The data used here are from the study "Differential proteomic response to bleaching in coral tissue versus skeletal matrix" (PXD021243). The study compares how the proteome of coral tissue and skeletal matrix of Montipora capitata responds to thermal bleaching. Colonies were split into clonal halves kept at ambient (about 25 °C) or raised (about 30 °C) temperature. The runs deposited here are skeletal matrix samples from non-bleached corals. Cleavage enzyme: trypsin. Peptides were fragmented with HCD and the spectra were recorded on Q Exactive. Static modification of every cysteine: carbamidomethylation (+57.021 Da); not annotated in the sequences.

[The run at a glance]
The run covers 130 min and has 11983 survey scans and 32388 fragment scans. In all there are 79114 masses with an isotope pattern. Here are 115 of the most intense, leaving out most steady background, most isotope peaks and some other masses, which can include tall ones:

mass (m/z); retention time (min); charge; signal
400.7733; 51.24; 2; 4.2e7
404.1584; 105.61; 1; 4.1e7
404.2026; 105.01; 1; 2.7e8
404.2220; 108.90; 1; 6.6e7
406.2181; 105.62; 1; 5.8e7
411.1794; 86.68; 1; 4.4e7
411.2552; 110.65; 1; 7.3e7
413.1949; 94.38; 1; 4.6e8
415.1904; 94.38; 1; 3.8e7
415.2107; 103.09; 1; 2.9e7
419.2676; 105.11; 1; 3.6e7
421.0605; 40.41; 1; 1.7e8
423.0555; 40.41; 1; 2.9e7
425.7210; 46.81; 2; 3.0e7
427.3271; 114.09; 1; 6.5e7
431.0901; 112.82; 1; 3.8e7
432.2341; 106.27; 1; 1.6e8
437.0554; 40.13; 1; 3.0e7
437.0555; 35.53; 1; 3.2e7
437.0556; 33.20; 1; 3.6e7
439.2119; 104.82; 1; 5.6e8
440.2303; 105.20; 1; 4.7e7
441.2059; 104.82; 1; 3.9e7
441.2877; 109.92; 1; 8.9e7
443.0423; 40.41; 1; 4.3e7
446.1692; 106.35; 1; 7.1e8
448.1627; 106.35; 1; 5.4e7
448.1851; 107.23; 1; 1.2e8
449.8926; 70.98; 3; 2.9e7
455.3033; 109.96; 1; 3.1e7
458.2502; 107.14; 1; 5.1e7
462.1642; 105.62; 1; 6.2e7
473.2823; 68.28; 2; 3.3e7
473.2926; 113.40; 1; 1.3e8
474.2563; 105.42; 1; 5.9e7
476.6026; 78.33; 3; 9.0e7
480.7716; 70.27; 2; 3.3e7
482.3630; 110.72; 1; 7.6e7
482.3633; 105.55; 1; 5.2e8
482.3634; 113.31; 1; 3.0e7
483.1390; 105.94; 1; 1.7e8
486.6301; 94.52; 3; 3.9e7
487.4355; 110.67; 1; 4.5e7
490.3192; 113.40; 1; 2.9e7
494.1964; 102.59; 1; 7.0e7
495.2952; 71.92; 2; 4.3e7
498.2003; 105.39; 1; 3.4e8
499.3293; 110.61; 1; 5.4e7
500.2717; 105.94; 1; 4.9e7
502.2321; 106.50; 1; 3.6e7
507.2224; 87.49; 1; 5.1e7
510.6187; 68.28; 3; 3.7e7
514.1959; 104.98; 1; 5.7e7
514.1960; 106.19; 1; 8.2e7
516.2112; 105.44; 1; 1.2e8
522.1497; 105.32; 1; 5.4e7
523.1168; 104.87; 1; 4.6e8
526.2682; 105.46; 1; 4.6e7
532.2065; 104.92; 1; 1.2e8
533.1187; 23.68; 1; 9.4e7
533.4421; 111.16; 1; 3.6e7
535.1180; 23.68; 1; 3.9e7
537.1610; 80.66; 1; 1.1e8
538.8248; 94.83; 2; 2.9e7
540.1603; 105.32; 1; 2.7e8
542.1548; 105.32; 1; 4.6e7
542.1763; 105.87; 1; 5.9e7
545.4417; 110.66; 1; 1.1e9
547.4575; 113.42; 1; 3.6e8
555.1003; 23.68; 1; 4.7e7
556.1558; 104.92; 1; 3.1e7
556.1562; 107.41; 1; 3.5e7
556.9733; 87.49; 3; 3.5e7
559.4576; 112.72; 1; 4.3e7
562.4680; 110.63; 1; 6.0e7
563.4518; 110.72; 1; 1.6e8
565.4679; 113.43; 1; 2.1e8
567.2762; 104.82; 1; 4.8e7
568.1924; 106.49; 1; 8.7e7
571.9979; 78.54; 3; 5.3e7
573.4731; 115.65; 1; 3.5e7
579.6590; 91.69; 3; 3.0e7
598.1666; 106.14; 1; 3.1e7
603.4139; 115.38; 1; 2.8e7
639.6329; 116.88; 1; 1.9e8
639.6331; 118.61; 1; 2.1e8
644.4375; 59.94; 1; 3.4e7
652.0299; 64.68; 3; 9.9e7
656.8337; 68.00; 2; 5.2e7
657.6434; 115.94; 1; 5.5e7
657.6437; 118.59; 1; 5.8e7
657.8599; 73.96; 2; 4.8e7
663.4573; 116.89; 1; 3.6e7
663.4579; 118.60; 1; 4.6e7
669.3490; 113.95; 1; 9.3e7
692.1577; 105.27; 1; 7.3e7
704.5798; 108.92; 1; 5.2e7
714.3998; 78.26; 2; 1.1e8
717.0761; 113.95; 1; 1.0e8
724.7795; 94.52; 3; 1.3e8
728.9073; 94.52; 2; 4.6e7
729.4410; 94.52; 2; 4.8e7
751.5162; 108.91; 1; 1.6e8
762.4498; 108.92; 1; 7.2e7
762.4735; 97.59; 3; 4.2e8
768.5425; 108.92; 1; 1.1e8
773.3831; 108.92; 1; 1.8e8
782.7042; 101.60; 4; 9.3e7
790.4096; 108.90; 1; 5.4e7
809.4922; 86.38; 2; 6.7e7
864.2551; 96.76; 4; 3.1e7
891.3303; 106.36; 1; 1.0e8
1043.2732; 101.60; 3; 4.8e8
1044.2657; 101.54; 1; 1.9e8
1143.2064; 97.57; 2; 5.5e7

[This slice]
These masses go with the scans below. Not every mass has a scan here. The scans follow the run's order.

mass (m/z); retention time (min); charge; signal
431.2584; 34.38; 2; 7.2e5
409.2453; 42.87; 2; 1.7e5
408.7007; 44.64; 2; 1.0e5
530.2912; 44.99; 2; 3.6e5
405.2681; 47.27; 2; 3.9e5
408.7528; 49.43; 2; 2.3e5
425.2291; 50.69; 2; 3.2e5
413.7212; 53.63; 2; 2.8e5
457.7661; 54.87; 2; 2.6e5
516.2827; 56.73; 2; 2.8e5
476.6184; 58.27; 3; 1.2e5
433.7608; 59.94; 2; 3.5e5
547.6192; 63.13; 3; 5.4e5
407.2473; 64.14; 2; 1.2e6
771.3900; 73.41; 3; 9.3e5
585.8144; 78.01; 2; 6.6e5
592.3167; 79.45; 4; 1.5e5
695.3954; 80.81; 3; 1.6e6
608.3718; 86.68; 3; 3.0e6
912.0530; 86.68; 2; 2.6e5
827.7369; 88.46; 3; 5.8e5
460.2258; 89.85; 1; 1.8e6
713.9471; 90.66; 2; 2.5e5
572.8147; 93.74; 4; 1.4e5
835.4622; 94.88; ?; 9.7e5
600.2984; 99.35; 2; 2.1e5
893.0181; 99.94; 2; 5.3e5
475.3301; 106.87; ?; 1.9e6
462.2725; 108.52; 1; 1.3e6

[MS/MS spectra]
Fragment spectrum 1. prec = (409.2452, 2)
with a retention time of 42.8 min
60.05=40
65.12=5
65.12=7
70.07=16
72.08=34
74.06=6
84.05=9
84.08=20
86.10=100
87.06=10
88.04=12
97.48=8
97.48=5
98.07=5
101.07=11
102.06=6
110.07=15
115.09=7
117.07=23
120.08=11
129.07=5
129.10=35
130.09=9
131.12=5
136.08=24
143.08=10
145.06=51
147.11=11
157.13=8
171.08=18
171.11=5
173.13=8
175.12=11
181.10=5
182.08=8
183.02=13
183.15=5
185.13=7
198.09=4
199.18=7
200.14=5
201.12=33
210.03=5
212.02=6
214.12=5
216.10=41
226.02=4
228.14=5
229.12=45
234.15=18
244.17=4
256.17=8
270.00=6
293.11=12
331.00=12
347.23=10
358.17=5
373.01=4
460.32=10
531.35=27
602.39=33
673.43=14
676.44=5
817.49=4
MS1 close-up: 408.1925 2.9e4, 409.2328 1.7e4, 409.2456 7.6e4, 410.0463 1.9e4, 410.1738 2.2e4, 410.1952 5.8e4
Matched peaks: {"147.11": "y1", "234.15": "y2", "347.23": "y3", "460.32": "y4", "531.35": "y5", "602.39": "y6", "673.43": "y7", "145.06": "b2", "216.10": "b3", "358.17": "b5", "129.10": "y1-H2O", "130.09": "y1-NH3", "198.09": "b3-H2O", "60.05": "a1", "117.07": "a2", "101.07": "GA-CO internal", "115.09": "AA-CO internal", "129.07": "GA internal", "143.08": "AA internal", "157.13": "AI-CO internal", "173.13": "IS-CO internal", "185.13": "AI internal", "201.12": "IS internal", "214.12": "AAA internal", "256.17": "AAI internal", "84.08": "imm. K-NH3", "86.10": "imm. L/I"}
Peptide call: SGAAAIISK (secure, 99%)

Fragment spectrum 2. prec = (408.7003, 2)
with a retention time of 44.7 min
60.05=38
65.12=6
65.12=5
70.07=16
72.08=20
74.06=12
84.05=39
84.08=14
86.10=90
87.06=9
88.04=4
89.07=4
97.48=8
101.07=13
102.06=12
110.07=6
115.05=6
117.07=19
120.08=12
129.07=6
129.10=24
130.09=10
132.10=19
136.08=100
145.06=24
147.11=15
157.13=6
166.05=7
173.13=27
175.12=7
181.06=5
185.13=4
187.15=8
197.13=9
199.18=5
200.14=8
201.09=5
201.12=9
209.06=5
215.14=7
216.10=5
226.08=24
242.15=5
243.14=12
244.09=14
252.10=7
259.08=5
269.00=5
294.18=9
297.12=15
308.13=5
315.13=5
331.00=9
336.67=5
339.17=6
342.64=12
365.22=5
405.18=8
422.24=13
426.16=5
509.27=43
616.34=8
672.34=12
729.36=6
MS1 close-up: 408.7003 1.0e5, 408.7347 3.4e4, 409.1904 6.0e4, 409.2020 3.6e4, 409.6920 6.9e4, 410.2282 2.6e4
Matched peaks: {"147.11": "y1", "294.18": "y2", "365.22": "y3", "422.24": "y4", "509.27": "y5", "672.34": "y6", "336.67": "y6^2", "729.36": "y7", "145.06": "b2", "308.13": "b3", "129.10": "y1-H2O", "130.09": "y1-NH3", "60.05": "a1", "117.07": "a2", "216.10": "SGA internal", "84.08": "imm. K-NH3", "120.08": "imm. F", "136.08": "imm. Y"}
Peptide call: SGYSGAFK (secure, 99%)

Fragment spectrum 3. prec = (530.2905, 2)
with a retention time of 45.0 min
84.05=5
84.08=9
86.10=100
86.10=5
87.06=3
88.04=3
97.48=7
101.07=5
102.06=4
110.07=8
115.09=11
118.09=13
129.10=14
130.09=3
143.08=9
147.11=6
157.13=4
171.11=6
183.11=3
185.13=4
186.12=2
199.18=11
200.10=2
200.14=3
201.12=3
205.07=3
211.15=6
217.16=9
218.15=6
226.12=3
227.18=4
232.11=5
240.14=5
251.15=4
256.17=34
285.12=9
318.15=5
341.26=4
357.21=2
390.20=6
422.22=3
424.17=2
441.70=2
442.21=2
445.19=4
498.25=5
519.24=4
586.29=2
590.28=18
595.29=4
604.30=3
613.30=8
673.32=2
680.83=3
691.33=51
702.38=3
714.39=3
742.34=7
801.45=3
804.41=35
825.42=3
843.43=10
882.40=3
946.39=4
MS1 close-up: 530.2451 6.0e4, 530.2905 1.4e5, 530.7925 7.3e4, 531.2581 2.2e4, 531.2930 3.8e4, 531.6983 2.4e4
Matched peaks: {"147.11": "y1", "218.15": "y2", "390.20": "y4", "519.24": "y5", "590.28": "y6", "691.33": "y7", "804.41": "y8", "143.08": "b2", "256.17": "b3", "129.10": "y1-H2O", "130.09": "y1-NH3", "200.14": "y2-H2O", "201.12": "y2-NH3", "673.32": "y7-H2O", "115.09": "a2", "157.13": "AI-CO internal", "185.13": "AI internal", "199.18": "II-CO internal", "227.18": "II internal", "84.05": "imm. E-H2O", "84.08": "imm. K-NH3", "86.10": "imm. L/I", "88.04": "imm. D", "102.06": "imm. E"}
Peptide call: AAIITAEGDAK (secure, 99%)

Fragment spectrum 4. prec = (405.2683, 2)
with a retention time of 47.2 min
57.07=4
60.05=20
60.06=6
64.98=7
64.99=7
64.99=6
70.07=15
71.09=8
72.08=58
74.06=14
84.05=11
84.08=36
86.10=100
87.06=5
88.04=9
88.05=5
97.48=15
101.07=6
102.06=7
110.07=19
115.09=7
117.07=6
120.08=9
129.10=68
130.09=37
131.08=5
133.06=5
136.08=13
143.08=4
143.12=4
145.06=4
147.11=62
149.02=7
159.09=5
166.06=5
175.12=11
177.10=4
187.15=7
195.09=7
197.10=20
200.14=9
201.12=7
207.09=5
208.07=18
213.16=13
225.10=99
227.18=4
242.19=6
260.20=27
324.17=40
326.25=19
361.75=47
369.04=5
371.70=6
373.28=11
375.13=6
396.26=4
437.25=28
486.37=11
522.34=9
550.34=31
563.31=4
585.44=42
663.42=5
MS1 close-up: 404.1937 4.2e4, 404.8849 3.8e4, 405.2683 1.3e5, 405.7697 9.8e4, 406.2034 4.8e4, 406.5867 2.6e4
Matched peaks: {"147.11": "y1", "260.20": "y2", "373.28": "y3", "486.37": "y4", "585.44": "y5", "361.75": "y6^2", "225.10": "b2", "324.17": "b3", "437.25": "b4", "550.34": "b5", "663.42": "b6", "129.10": "y1-H2O", "130.09": "y1-NH3", "242.19": "y2-H2O", "207.09": "b2-H2O", "60.05": "a1", "197.10": "a2", "522.34": "a5", "396.26": "precursor-H2O^2", "213.16": "VI internal", "227.18": "IL internal", "326.25": "VIL internal", "72.08": "imm. V", "84.08": "imm. K-NH3", "86.10": "imm. L/I", "110.07": "imm. H"}
Peptide call: SHVILLK (uncertain, 45%); alternatively SHVIILK (uncertain, 45%); alternatively SHVLLLK (outside chance, 5%)

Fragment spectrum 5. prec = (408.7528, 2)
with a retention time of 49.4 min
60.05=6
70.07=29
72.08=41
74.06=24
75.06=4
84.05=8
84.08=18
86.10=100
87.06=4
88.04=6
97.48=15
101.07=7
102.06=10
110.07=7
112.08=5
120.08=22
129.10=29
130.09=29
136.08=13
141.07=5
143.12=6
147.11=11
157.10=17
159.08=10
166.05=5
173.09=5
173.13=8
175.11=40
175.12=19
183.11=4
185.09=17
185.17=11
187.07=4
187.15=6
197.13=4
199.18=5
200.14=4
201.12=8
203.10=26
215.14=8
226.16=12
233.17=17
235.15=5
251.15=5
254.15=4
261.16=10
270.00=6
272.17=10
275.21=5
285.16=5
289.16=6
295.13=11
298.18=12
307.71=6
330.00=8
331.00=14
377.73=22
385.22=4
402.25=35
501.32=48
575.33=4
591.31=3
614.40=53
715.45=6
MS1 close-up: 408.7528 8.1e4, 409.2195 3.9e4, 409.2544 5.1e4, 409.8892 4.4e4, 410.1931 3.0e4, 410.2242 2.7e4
Matched peaks: {"175.12": "y1", "289.16": "y2", "402.25": "y3", "501.32": "y4", "614.40": "y5", "307.71": "y5^2", "715.45": "y6", "203.10": "b2", "385.22": "y3-NH3", "185.09": "b2-H2O", "298.18": "b3-H2O", "74.06": "a1", "175.11": "a2", "187.15": "TL-CO internal", "197.13": "TL-H2O internal", "215.14": "TL internal", "72.08": "imm. V", "86.10": "imm. L/I", "87.06": "imm. N"}
Peptide call: TTLVLNR (secure, 99%)

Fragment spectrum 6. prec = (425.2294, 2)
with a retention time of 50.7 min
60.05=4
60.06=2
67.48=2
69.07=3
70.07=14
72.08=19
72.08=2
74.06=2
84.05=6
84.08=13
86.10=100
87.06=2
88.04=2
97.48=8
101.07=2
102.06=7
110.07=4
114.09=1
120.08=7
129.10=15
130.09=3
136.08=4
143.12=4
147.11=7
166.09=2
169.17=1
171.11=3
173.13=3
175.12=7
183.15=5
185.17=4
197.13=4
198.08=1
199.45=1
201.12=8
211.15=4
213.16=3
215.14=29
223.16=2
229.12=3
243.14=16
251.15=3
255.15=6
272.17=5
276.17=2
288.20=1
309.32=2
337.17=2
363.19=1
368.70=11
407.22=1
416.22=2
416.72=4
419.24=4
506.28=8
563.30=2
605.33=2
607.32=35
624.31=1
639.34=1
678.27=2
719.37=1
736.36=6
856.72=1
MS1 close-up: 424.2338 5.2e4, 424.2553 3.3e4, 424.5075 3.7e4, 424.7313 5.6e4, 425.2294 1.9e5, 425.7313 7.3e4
Matched peaks: {"175.12": "y1", "272.17": "y2", "419.24": "y3", "506.28": "y4", "607.32": "y5", "736.36": "y6", "243.14": "b2", "255.15": "y2-NH3", "215.14": "a2", "416.22": "precursor-H2O^2", "416.72": "precursor-NH3^2", "60.05": "imm. S", "70.07": "imm. P", "74.06": "imm. T", "84.05": "imm. E-H2O", "86.10": "imm. L/I", "102.06": "imm. E", "120.08": "imm. F"}
Peptide call: IETSFPR (secure, 99%)

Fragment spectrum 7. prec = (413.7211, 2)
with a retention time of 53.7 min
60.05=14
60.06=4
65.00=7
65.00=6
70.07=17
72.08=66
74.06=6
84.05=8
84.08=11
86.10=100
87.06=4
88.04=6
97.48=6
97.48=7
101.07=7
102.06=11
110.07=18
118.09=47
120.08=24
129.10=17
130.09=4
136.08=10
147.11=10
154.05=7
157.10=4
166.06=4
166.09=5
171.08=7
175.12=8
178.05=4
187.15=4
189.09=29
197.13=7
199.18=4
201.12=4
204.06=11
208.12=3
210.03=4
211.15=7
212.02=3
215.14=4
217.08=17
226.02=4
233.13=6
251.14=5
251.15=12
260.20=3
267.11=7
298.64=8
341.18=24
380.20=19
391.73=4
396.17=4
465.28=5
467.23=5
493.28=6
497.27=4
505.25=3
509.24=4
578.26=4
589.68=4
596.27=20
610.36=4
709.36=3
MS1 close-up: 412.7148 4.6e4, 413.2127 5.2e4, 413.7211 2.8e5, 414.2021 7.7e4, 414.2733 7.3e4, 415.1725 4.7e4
Matched peaks: {"118.09": "y1", "497.27": "y4", "610.36": "y5", "217.08": "b2", "467.23": "b4", "596.27": "b5", "298.64": "b5^2", "709.36": "b6", "578.26": "b5-H2O", "60.05": "a1", "189.09": "a2", "251.15": "IH internal", "267.11": "HE internal", "380.20": "EIH internal", "493.28": "IHEI internal", "509.24": "EIHE internal", "72.08": "imm. V", "84.05": "imm. E-H2O", "86.10": "imm. L/I", "102.06": "imm. E", "110.07": "imm. H"}
Peptide call: SEIHEIV (probable, 95%)

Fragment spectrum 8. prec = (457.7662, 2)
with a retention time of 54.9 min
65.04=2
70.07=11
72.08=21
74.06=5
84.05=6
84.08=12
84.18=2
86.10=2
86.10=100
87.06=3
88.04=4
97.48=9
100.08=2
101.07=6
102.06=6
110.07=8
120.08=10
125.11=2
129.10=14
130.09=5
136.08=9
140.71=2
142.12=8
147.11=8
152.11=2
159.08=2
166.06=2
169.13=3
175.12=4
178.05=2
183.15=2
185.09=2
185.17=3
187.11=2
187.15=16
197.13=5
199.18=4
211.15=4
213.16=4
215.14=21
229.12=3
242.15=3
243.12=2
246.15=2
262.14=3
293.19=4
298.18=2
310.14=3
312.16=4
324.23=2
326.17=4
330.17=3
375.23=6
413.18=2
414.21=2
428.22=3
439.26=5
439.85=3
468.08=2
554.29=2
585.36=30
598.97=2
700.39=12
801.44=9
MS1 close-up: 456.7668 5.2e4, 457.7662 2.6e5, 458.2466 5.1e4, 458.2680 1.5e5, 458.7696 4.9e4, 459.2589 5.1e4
Matched peaks: {"147.11": "y1", "262.14": "y2", "375.23": "y3", "585.36": "y5", "293.19": "y5^2", "700.39": "y6", "801.44": "y7", "215.14": "b2", "330.17": "b3", "129.10": "y1-H2O", "130.09": "y1-NH3", "197.13": "b2-H2O", "312.16": "b3-H2O", "86.10": "a1", "187.15": "a2", "183.15": "PI-CO internal", "211.15": "PI internal", "229.12": "ID internal", "324.23": "PII internal", "326.17": "DPI internal", "439.26": "DPII internal", "70.07": "imm. P", "74.06": "imm. T", "84.08": "imm. K-NH3", "86.10": "imm. L/I", "88.04": "imm. D"}
Peptide call: LTDPIIDK (secure, 99%)

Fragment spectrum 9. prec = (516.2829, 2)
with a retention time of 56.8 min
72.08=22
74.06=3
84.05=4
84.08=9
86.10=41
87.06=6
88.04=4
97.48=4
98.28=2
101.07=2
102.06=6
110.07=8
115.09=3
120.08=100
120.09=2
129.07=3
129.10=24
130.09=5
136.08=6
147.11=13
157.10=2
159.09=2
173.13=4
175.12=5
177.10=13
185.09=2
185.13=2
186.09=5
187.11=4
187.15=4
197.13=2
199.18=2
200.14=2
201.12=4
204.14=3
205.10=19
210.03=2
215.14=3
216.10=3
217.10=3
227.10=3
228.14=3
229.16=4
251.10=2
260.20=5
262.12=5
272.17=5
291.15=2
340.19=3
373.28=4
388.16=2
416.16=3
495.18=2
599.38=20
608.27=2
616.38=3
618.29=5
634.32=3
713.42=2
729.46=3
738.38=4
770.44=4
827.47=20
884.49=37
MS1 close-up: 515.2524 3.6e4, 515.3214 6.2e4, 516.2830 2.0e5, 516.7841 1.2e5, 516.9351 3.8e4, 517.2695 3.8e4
Matched peaks: {"147.11": "y1", "260.20": "y2", "373.28": "y3", "599.38": "y5", "713.42": "y6", "770.44": "y7", "827.47": "y8", "884.49": "y9", "205.10": "b2", "262.12": "b3", "129.10": "y1-H2O", "130.09": "y1-NH3", "416.16": "b5-NH3", "177.10": "a2", "227.10": "PE internal", "340.19": "PEL internal", "84.05": "imm. E-H2O", "84.08": "imm. K-NH3", "86.10": "imm. L/I", "87.06": "imm. N", "102.06": "imm. E", "120.08": "imm. F"}
Peptide call: FGGGNPELLK (secure, 99%)

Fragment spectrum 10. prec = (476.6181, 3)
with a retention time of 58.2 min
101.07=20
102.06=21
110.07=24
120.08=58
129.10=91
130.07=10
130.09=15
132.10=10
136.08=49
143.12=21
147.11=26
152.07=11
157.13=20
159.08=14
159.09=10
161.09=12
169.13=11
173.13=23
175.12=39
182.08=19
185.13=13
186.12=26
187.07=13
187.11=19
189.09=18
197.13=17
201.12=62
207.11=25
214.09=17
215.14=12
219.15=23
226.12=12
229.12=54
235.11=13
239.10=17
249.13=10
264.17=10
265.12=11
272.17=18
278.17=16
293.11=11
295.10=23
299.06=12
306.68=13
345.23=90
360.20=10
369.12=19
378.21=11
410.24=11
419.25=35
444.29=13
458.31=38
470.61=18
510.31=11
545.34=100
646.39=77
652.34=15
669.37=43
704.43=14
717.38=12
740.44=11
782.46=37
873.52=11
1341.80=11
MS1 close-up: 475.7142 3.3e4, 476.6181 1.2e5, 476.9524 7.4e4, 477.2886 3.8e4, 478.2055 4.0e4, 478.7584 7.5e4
Matched peaks: {"175.12": "y1", "345.23": "y3", "458.31": "y4", "545.34": "y5", "646.39": "y6", "873.52": "y9", "278.17": "b5^2", "306.68": "b6^2", "669.37": "b7", "782.46": "b8", "264.17": "y5-H2O^2", "410.24": "b4-NH3", "652.34": "b7-NH3", "470.61": "precursor-H2O^3", "101.07": "imm. Q"}
Peptide call: KAINQGGLTSIGLR (secure, 99%)

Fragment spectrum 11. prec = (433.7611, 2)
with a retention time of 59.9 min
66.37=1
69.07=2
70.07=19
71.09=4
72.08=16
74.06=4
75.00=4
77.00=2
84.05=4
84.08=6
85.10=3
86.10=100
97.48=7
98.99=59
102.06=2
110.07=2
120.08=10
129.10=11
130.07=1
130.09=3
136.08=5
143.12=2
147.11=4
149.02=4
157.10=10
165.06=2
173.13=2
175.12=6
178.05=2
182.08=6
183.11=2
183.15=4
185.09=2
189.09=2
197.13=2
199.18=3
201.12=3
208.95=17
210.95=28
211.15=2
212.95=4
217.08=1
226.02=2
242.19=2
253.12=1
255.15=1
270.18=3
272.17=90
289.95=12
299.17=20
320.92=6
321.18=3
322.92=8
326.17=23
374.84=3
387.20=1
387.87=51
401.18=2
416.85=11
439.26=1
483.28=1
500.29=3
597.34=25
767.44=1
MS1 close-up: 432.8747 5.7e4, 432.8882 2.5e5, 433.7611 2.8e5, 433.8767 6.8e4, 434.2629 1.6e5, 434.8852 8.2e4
Matched peaks: {"175.12": "y1", "272.17": "y2", "387.20": "y3", "500.29": "y4", "597.34": "y5", "299.17": "y5^2", "767.44": "y7", "157.10": "b2", "270.18": "b3", "255.15": "y2-NH3", "129.10": "a2", "242.19": "a3", "183.15": "IP-CO internal", "211.15": "IP internal", "326.17": "PLD internal", "439.26": "IPLD internal", "70.07": "imm. P", "72.08": "imm. V", "86.10": "imm. L/I"}
Peptide call: VGIPLDPR (secure, 99%)

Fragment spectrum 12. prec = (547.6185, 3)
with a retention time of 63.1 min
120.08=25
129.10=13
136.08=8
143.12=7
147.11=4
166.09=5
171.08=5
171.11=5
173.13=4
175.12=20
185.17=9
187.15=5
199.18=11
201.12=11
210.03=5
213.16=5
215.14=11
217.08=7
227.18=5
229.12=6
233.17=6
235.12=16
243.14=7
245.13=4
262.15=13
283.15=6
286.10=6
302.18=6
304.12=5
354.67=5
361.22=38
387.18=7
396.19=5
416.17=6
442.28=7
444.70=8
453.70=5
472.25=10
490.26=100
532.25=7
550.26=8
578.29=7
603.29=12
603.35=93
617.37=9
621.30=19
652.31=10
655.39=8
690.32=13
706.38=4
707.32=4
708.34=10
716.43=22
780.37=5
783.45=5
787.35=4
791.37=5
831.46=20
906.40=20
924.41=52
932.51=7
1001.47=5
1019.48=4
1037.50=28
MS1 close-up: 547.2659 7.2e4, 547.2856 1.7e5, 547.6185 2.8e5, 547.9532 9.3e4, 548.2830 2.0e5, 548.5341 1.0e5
Matched peaks: {"175.12": "y1", "262.15": "y2", "361.22": "y3", "490.26": "y4", "603.35": "y5", "302.18": "y5^2", "716.43": "y6", "831.46": "y7", "932.51": "y8", "235.12": "b2", "550.26": "b5", "621.30": "b6", "708.34": "b7", "354.67": "b7^2", "924.41": "b9", "1037.50": "b10", "245.13": "y2-NH3", "472.25": "y4-H2O", "532.25": "b5-H2O", "603.29": "b6-H2O", "690.32": "b7-H2O", "791.37": "b8-H2O", "396.19": "b8-H2O^2", "906.40": "b9-H2O", "453.70": "b9-H2O^2", "1019.48": "b10-H2O", "199.18": "LL-CO internal", "201.12": "LD-CO internal", "215.14": "LE-CO internal", "217.08": "TD internal", "227.18": "LL internal", "229.12": "LD internal", "243.14": "LE internal", "286.10": "STD-H2O internal", "304.12": "STD internal"}
Peptide call: HPLDSASTDLLEVSR at M+1 (secure, 99%)

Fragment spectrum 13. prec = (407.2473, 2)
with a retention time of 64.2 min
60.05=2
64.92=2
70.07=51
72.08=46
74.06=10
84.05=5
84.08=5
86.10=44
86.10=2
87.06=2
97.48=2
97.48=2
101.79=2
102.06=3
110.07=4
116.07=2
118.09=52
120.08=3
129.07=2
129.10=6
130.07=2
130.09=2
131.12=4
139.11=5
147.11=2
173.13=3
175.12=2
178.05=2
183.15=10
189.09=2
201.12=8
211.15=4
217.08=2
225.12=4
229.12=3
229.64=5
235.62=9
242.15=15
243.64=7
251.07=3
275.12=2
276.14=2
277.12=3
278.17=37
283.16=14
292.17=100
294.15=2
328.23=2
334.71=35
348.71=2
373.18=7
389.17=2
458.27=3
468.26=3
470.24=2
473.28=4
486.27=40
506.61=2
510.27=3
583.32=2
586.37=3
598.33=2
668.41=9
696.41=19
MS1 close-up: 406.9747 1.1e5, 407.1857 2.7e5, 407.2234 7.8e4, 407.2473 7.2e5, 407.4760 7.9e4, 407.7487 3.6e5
Matched peaks: {"118.09": "y1", "328.23": "y3", "217.08": "b2", "373.18": "b3", "486.27": "b4", "243.64": "b4^2", "583.32": "b5", "292.17": "b5^2", "696.41": "b6", "348.71": "b6^2", "468.26": "b4-H2O", "283.16": "b5-H2O^2", "74.06": "a1", "189.09": "a2", "458.27": "a4", "668.41": "a6", "183.15": "LP-CO internal", "211.15": "LP internal", "70.07": "imm. P", "72.08": "imm. V", "86.10": "imm. L/I"}
Peptide call: TDRLPIV (favoured, 75%)

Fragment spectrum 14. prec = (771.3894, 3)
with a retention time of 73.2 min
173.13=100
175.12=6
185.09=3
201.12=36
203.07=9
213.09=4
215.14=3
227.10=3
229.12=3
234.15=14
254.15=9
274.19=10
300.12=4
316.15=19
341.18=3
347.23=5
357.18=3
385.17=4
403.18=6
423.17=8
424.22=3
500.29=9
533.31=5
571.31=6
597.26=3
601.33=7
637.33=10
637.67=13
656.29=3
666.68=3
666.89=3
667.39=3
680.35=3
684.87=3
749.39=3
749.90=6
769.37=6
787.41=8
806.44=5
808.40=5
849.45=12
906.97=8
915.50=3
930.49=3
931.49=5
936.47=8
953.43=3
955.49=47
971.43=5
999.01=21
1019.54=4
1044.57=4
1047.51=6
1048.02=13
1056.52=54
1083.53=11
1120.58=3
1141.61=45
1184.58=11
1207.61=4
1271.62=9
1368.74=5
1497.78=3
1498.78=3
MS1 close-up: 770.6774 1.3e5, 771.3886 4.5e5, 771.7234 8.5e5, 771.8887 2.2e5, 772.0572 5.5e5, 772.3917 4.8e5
Matched peaks: {"175.12": "y1", "274.19": "y2", "500.29": "y4", "601.33": "y5", "787.41": "y6", "915.50": "y7", "1141.61": "y9", "571.31": "y9^2", "1368.74": "y11", "684.87": "y11^2", "1497.78": "y12", "749.39": "y12^2", "849.45": "y14^2", "906.97": "y15^2", "955.49": "y16^2", "999.01": "y17^2", "1056.52": "y18^2", "201.12": "b2", "316.15": "b3", "403.18": "b4", "1047.51": "y18-H2O^2", "1048.02": "y18-NH3^2", "385.17": "b4-H2O", "597.26": "b6-H2O", "173.13": "a2", "185.09": "SP internal", "203.07": "DS internal", "213.09": "PD internal", "227.10": "PE internal", "229.12": "ID internal", "300.12": "DSP internal", "357.18": "LEN internal", "656.29": "PDSLEN internal", "1498.78": "y12 iso1"}
Peptide call: SIDSPDSLENIPEKWTPEVR (secure, 99%)

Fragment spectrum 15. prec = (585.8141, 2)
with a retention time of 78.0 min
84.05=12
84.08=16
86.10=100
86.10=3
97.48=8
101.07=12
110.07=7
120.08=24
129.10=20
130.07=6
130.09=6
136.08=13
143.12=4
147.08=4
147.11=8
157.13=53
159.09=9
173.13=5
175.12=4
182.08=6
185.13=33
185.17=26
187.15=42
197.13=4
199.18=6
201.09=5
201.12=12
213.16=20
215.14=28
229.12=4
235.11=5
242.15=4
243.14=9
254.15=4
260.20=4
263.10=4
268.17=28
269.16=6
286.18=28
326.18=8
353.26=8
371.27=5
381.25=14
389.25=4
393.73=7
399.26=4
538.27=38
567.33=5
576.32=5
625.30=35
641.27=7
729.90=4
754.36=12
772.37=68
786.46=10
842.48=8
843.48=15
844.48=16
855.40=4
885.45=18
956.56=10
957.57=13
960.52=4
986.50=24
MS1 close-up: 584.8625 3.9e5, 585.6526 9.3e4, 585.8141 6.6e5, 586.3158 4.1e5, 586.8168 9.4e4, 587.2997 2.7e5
Matched peaks: {"269.16": "y2", "326.18": "y3", "538.27": "y5", "625.30": "y6", "772.37": "y7", "885.45": "y8", "986.50": "y9", "185.13": "b2", "286.18": "b3", "399.26": "b4", "754.36": "y7-H2O", "268.17": "b3-H2O", "381.25": "b4-H2O", "157.13": "a2", "371.27": "a4", "187.15": "IT-CO internal", "197.13": "IT-H2O internal", "215.14": "IT internal", "235.11": "FS internal", "86.10": "imm. L/I", "110.07": "imm. H", "120.08": "imm. F"}
Peptide call: AITIFSPDGHL (secure, 99%)

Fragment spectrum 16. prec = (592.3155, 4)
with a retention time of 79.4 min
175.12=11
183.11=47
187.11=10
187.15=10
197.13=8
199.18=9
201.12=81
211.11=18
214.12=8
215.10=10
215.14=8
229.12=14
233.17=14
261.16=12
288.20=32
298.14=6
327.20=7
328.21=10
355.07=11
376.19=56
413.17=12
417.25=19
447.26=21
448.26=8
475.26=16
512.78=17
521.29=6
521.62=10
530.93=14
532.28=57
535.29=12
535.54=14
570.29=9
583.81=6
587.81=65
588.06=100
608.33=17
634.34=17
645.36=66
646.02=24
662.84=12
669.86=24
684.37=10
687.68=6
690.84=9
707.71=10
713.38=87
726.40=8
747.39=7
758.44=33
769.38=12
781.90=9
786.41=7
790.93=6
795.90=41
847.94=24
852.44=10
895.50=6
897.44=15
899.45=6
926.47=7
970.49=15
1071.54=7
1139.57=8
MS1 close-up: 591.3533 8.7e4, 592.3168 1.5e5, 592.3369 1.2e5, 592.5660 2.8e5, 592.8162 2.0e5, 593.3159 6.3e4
Matched peaks: {"175.12": "y1", "288.20": "y2", "417.25": "y3", "532.28": "y4", "645.36": "y5", "758.44": "y6", "895.50": "y7", "448.26": "y7^2", "512.78": "y8^2", "1139.57": "y9", "570.29": "y9^2", "634.34": "y10^2", "669.86": "y11^2", "726.40": "y12^2", "847.94": "y14^2", "608.33": "y15^3", "646.02": "y16^3", "684.37": "y17^3", "713.38": "y18^3", "535.29": "y18^4", "229.12": "b2", "211.11": "b2-H2O", "298.14": "b3-H2O", "413.17": "b4-H2O", "769.38": "b7-H2O", "897.44": "b8-H2O", "662.84": "b12-H2O^2", "795.90": "b14-H2O^2", "852.44": "b15-H2O^2", "201.12": "a2", "587.81": "precursor-H2O^4", "588.06": "precursor-NH3^4", "187.11": "VS internal", "535.54": "y18^4 iso1"}
Peptide call: EVSDLKDQLAKDEHLIDELR (secure, 99%)

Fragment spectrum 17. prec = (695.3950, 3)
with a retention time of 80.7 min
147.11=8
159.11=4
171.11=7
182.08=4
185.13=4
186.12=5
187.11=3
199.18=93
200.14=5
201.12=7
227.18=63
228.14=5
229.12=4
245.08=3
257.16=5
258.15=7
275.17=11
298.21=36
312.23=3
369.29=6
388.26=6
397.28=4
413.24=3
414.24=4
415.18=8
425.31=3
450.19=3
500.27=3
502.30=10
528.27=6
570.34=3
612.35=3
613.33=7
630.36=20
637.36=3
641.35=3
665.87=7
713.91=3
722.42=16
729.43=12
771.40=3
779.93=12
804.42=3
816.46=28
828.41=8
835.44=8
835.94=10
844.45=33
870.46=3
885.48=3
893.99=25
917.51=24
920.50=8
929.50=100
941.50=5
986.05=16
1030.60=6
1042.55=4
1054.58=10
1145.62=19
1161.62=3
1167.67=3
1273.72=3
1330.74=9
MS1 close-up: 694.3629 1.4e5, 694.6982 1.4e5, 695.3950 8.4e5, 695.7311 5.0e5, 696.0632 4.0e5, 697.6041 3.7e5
Matched peaks: {"147.11": "y1", "275.17": "y2", "388.26": "y3", "502.30": "y4", "630.36": "y5", "729.43": "y6", "816.46": "y7", "917.51": "y8", "1030.60": "y9", "1145.62": "y10", "1273.72": "y11", "637.36": "y11^2", "1330.74": "y12", "665.87": "y12^2", "722.42": "y13^2", "779.93": "y14^2", "844.45": "y15^2", "893.99": "y16^2", "929.50": "y17^2", "986.05": "y18^2", "227.18": "b2", "298.21": "b3", "397.28": "b4", "641.35": "b6", "1054.58": "b10", "1167.67": "b11", "257.16": "y2-H2O", "258.15": "y2-NH3", "613.33": "y5-NH3", "713.91": "y13-NH3^2", "835.44": "y15-H2O^2", "835.94": "y15-NH3^2", "885.48": "y16-NH3^2", "920.50": "y17-H2O^2", "199.18": "a2", "369.29": "a4", "159.11": "SV-CO internal", "171.11": "AV internal", "185.13": "LA internal", "186.12": "GK internal", "187.11": "SV internal", "200.14": "VQ-CO internal", "201.12": "VE-CO internal", "228.14": "VQ internal", "229.12": "VE internal", "245.08": "ED internal", "413.24": "LAVE internal", "414.24": "DLGK internal", "415.18": "AVED internal"}
Peptide call: LLAVEDLGKDLTSVQNLQK (secure, 99%)

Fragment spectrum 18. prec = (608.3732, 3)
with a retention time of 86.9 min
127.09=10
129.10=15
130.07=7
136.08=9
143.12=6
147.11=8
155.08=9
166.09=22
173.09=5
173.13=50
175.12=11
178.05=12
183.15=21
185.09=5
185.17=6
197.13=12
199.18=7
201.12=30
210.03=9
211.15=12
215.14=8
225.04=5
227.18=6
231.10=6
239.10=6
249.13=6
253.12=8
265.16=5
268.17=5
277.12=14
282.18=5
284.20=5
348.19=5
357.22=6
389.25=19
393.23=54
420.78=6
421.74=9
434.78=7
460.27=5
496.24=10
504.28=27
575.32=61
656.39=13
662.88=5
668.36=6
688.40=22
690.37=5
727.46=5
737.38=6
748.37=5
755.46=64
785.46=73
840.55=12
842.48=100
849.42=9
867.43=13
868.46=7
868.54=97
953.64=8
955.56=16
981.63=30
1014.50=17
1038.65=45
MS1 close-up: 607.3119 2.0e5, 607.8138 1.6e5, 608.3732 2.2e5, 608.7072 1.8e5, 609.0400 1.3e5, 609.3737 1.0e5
Matched peaks: {"175.12": "y1", "389.25": "y3", "504.28": "y4", "575.32": "y5", "688.40": "y6", "785.46": "y7", "393.23": "y7^2", "842.48": "y8", "421.74": "y8^2", "955.56": "y9", "460.27": "b4", "656.39": "b6", "755.46": "b7", "868.54": "b8", "434.78": "b8^2", "981.63": "b9", "1038.65": "b10", "727.46": "a7", "840.55": "a8", "953.64": "a9", "127.09": "GP-CO internal", "155.08": "GP internal", "183.15": "PI-CO internal", "197.13": "PV internal", "199.18": "LL-CO internal", "211.15": "PI internal", "215.14": "IT internal", "227.18": "LL internal", "268.17": "LGP internal", "282.18": "PIA internal", "284.20": "LLG internal"}
Peptide call: GFVRPVVLLGPIADITR (secure, 99%)

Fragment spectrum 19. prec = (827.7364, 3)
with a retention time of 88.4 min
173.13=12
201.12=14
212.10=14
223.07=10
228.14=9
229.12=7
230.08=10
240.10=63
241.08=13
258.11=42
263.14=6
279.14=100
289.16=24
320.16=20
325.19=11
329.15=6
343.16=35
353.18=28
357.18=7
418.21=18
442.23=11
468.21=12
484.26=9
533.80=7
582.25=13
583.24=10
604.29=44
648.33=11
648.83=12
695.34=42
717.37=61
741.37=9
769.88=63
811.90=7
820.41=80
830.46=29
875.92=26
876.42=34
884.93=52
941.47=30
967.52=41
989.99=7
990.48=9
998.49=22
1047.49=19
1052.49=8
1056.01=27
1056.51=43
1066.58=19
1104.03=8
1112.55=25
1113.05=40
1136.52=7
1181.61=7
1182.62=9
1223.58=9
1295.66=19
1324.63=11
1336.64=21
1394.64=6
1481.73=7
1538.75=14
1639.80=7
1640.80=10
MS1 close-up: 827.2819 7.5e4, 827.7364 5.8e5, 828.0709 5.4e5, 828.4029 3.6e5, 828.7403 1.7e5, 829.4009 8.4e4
Matched peaks: {"289.16": "y2", "418.21": "y3", "604.29": "y4", "717.37": "y5", "830.46": "y6", "967.52": "y7", "484.26": "y7^2", "1066.58": "y8", "533.80": "y8^2", "1181.61": "y9", "1295.66": "y10", "648.33": "y10^2", "1481.73": "y11", "741.37": "y11^2", "1538.75": "y12", "769.88": "y12^2", "1639.80": "y13", "820.41": "y13^2", "884.93": "y14^2", "941.47": "y15^2", "998.49": "y16^2", "1056.01": "y17^2", "1112.55": "y18^2", "258.11": "b2", "811.90": "y13-NH3^2", "875.92": "y14-H2O^2", "876.42": "y14-NH3^2", "989.99": "y16-NH3^2", "1047.49": "y17-NH3^2", "1104.03": "y18-NH3^2", "240.10": "b2-H2O", "241.08": "b2-NH3", "353.18": "b3-H2O", "468.21": "b4-H2O", "582.25": "b5-H2O", "583.24": "b5-NH3", "695.34": "b6-H2O", "201.12": "LD-CO internal", "228.14": "NL internal", "229.12": "LD internal", "230.08": "DN internal", "329.15": "NDV internal", "343.16": "LDN internal", "357.18": "QLD internal", "648.83": "y10^2 iso1", "990.48": "y16-NH3^2 iso1", "1056.51": "y17^2 iso1", "1113.05": "y18^2 iso1", "1182.62": "y9 iso1", "1640.80": "y13 iso1"}
Peptide call: EQLDNLETGWNDVHILWENR (secure, 99%)

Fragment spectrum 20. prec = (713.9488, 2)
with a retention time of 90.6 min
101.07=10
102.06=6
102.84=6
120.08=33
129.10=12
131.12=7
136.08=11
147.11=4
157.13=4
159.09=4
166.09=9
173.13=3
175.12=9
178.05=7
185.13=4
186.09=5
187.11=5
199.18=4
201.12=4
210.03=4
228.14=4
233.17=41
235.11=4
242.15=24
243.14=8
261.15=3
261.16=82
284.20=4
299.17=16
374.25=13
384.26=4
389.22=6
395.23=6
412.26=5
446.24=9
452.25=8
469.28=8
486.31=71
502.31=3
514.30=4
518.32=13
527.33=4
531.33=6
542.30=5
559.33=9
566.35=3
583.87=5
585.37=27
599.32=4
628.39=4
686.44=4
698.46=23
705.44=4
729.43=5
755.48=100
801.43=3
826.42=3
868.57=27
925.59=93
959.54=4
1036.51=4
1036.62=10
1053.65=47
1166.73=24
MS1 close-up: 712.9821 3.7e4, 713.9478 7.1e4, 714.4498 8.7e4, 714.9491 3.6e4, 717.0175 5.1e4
Matched peaks: {"175.12": "y1", "486.31": "y4", "585.37": "y5", "698.46": "y6", "755.48": "y7", "868.57": "y8", "925.59": "y9", "1053.65": "y10", "527.33": "y10^2", "1166.73": "y11", "583.87": "y11^2", "261.16": "b2", "374.25": "b3", "502.31": "b4", "559.33": "b5", "729.43": "b7", "469.28": "y4-NH3", "1036.62": "y10-NH3", "518.32": "y10-H2O^2", "542.30": "b5-NH3", "233.17": "a2", "531.33": "a5", "186.09": "QG internal", "228.14": "GLG internal", "242.15": "IQ internal", "284.20": "LGL internal", "299.17": "IQG internal", "389.22": "FIQ internal", "412.26": "IQGL internal", "446.24": "FIQG internal", "101.07": "imm. Q", "120.08": "imm. F"}
Peptide call: LFIQGLGLVPTLR (secure, 99%)

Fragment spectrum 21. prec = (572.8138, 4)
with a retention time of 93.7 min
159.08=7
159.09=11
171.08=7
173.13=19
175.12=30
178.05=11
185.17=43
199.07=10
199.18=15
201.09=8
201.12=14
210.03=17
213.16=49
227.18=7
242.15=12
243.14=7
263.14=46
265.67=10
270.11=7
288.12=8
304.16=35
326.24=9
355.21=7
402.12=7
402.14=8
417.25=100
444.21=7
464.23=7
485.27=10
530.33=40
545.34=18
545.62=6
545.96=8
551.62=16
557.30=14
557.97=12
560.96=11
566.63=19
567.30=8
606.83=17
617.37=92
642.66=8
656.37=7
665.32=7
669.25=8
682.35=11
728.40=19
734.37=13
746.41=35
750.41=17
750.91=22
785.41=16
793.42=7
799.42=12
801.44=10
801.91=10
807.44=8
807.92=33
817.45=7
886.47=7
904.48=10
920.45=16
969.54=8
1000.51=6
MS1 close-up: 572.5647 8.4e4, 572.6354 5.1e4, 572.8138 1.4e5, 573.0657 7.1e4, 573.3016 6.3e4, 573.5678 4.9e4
Matched peaks: {"175.12": "y1", "304.16": "y2", "417.25": "y3", "530.33": "y4", "265.67": "y4^2", "617.37": "y5", "746.41": "y6", "817.45": "y7", "904.48": "y8", "213.16": "b2", "326.24": "b3", "656.37": "b6", "785.41": "b7", "969.54": "b9", "606.83": "b11^2", "728.40": "y6-H2O", "886.47": "y8-H2O", "185.17": "a2", "159.08": "AS internal", "173.13": "SL-CO internal", "199.18": "LI-CO internal", "201.09": "AE internal", "201.12": "SL internal", "227.18": "LI internal", "242.15": "IQ internal", "243.14": "EL internal", "270.11": "SAE-H2O internal", "288.12": "SAE internal", "444.21": "IQSD internal"}
Peptide call: VLIQSDELAKDVASAESLLER at M+2 (secure, 99%)

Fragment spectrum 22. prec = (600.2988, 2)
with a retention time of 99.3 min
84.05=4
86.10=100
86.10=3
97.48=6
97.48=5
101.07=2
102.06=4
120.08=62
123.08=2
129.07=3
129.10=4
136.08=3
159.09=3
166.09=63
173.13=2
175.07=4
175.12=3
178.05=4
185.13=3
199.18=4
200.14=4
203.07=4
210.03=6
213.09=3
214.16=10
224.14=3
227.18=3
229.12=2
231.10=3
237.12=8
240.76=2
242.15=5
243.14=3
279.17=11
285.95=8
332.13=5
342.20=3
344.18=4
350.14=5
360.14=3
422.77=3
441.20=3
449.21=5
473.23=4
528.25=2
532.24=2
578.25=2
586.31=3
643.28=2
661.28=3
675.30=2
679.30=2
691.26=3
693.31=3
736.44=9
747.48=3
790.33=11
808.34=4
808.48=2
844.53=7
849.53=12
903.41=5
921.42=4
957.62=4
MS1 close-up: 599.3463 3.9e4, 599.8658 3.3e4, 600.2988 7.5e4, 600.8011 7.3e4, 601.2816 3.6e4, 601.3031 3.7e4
Matched peaks: {"166.09": "y1", "279.17": "y2", "203.07": "b2", "350.14": "b3", "449.21": "b4", "578.25": "b5", "679.30": "b6", "808.34": "b7", "921.42": "b8", "332.13": "b3-H2O", "661.28": "b6-H2O", "790.33": "b7-H2O", "903.41": "b8-H2O", "175.07": "a2", "199.18": "LI-CO internal", "213.09": "ET-H2O internal", "227.18": "LI internal", "229.12": "VE internal", "231.10": "ET internal", "243.14": "EL internal", "344.18": "TEL internal", "360.14": "ETE internal", "473.23": "ETEL internal", "84.05": "imm. E-H2O", "86.10": "imm. L/I", "102.06": "imm. E", "120.08": "imm. F"}
Peptide call: DSFVETELIF (secure, 99%)

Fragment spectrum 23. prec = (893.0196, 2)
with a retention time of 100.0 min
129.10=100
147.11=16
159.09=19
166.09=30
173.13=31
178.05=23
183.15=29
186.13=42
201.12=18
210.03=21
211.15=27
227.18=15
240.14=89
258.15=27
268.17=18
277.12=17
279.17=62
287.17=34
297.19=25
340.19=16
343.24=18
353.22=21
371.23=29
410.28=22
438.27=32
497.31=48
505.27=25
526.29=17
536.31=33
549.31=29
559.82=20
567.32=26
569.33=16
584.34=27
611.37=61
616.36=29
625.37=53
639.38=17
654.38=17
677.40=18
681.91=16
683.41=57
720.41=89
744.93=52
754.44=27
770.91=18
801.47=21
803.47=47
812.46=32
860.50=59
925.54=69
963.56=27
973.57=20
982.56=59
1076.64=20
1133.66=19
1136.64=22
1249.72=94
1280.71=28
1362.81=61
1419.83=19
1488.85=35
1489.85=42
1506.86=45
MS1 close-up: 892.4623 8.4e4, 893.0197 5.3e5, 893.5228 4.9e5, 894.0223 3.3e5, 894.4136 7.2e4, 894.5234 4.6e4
Matched peaks: {"166.09": "y1", "279.17": "y2", "536.31": "y5", "803.47": "y8", "973.57": "y10", "287.17": "b3", "497.31": "b5", "584.34": "b6", "683.41": "b7", "812.46": "b8", "925.54": "b9", "982.56": "b10", "1136.64": "b12", "1249.72": "b13", "625.37": "b13^2", "1362.81": "b14", "681.91": "b14^2", "1419.83": "b15", "1506.86": "b16", "567.32": "b6-NH3", "559.82": "b12-H2O^2", "616.36": "b13-H2O^2", "1488.85": "b16-H2O", "744.93": "b16-H2O^2", "801.47": "b17-H2O^2", "173.13": "LS-CO internal", "183.15": "PL-CO internal", "186.13": "GK internal", "201.12": "LS internal", "211.15": "PL internal", "227.18": "IL internal", "240.14": "LGS-H2O internal", "258.15": "LGS internal", "268.17": "LGP internal", "371.23": "ILGS internal", "438.27": "PGILG internal", "526.29": "PLSVE internal", "639.38": "PLSVEL internal", "1489.85": "b16-H2O iso1"}
Peptide call: TGKPLSVELGPGILGSIF (secure, 99%)

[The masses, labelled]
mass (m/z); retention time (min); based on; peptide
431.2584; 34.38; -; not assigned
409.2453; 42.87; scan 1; SGAAAIISK
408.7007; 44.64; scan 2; SGYSGAFK
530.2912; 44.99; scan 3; AAIITAEGDAK
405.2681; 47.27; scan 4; SHVILLK (I or L uncertain)
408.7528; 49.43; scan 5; TTLVLNR
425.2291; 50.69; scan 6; IETSFPR
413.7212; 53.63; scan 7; SEIHEIV
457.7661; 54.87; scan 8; LTDPIIDK
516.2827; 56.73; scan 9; FGGGNPELLK
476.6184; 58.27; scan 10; KAINQGGLTSIGLR
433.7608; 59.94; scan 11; VGIPLDPR
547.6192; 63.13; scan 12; HPLDSASTDLLEVSR at M+1
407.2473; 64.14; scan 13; TDRLPIV (uncertain)
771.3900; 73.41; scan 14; SIDSPDSLENIPEKWTPEVR
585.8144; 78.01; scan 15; AITIFSPDGHL
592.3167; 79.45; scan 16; EVSDLKDQLAKDEHLIDELR
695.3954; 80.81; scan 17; LLAVEDLGKDLTSVQNLQK
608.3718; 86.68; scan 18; GFVRPVVLLGPIADITR
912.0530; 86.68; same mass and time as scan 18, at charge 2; GFVRPVVLLGPIADITR
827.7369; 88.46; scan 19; EQLDNLETGWNDVHILWENR
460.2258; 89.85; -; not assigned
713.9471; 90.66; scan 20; LFIQGLGLVPTLR
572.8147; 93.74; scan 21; VLIQSDELAKDVASAESLLER at M+2
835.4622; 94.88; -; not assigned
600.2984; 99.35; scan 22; DSFVETELIF
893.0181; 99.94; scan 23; TGKPLSVELGPGILGSIF
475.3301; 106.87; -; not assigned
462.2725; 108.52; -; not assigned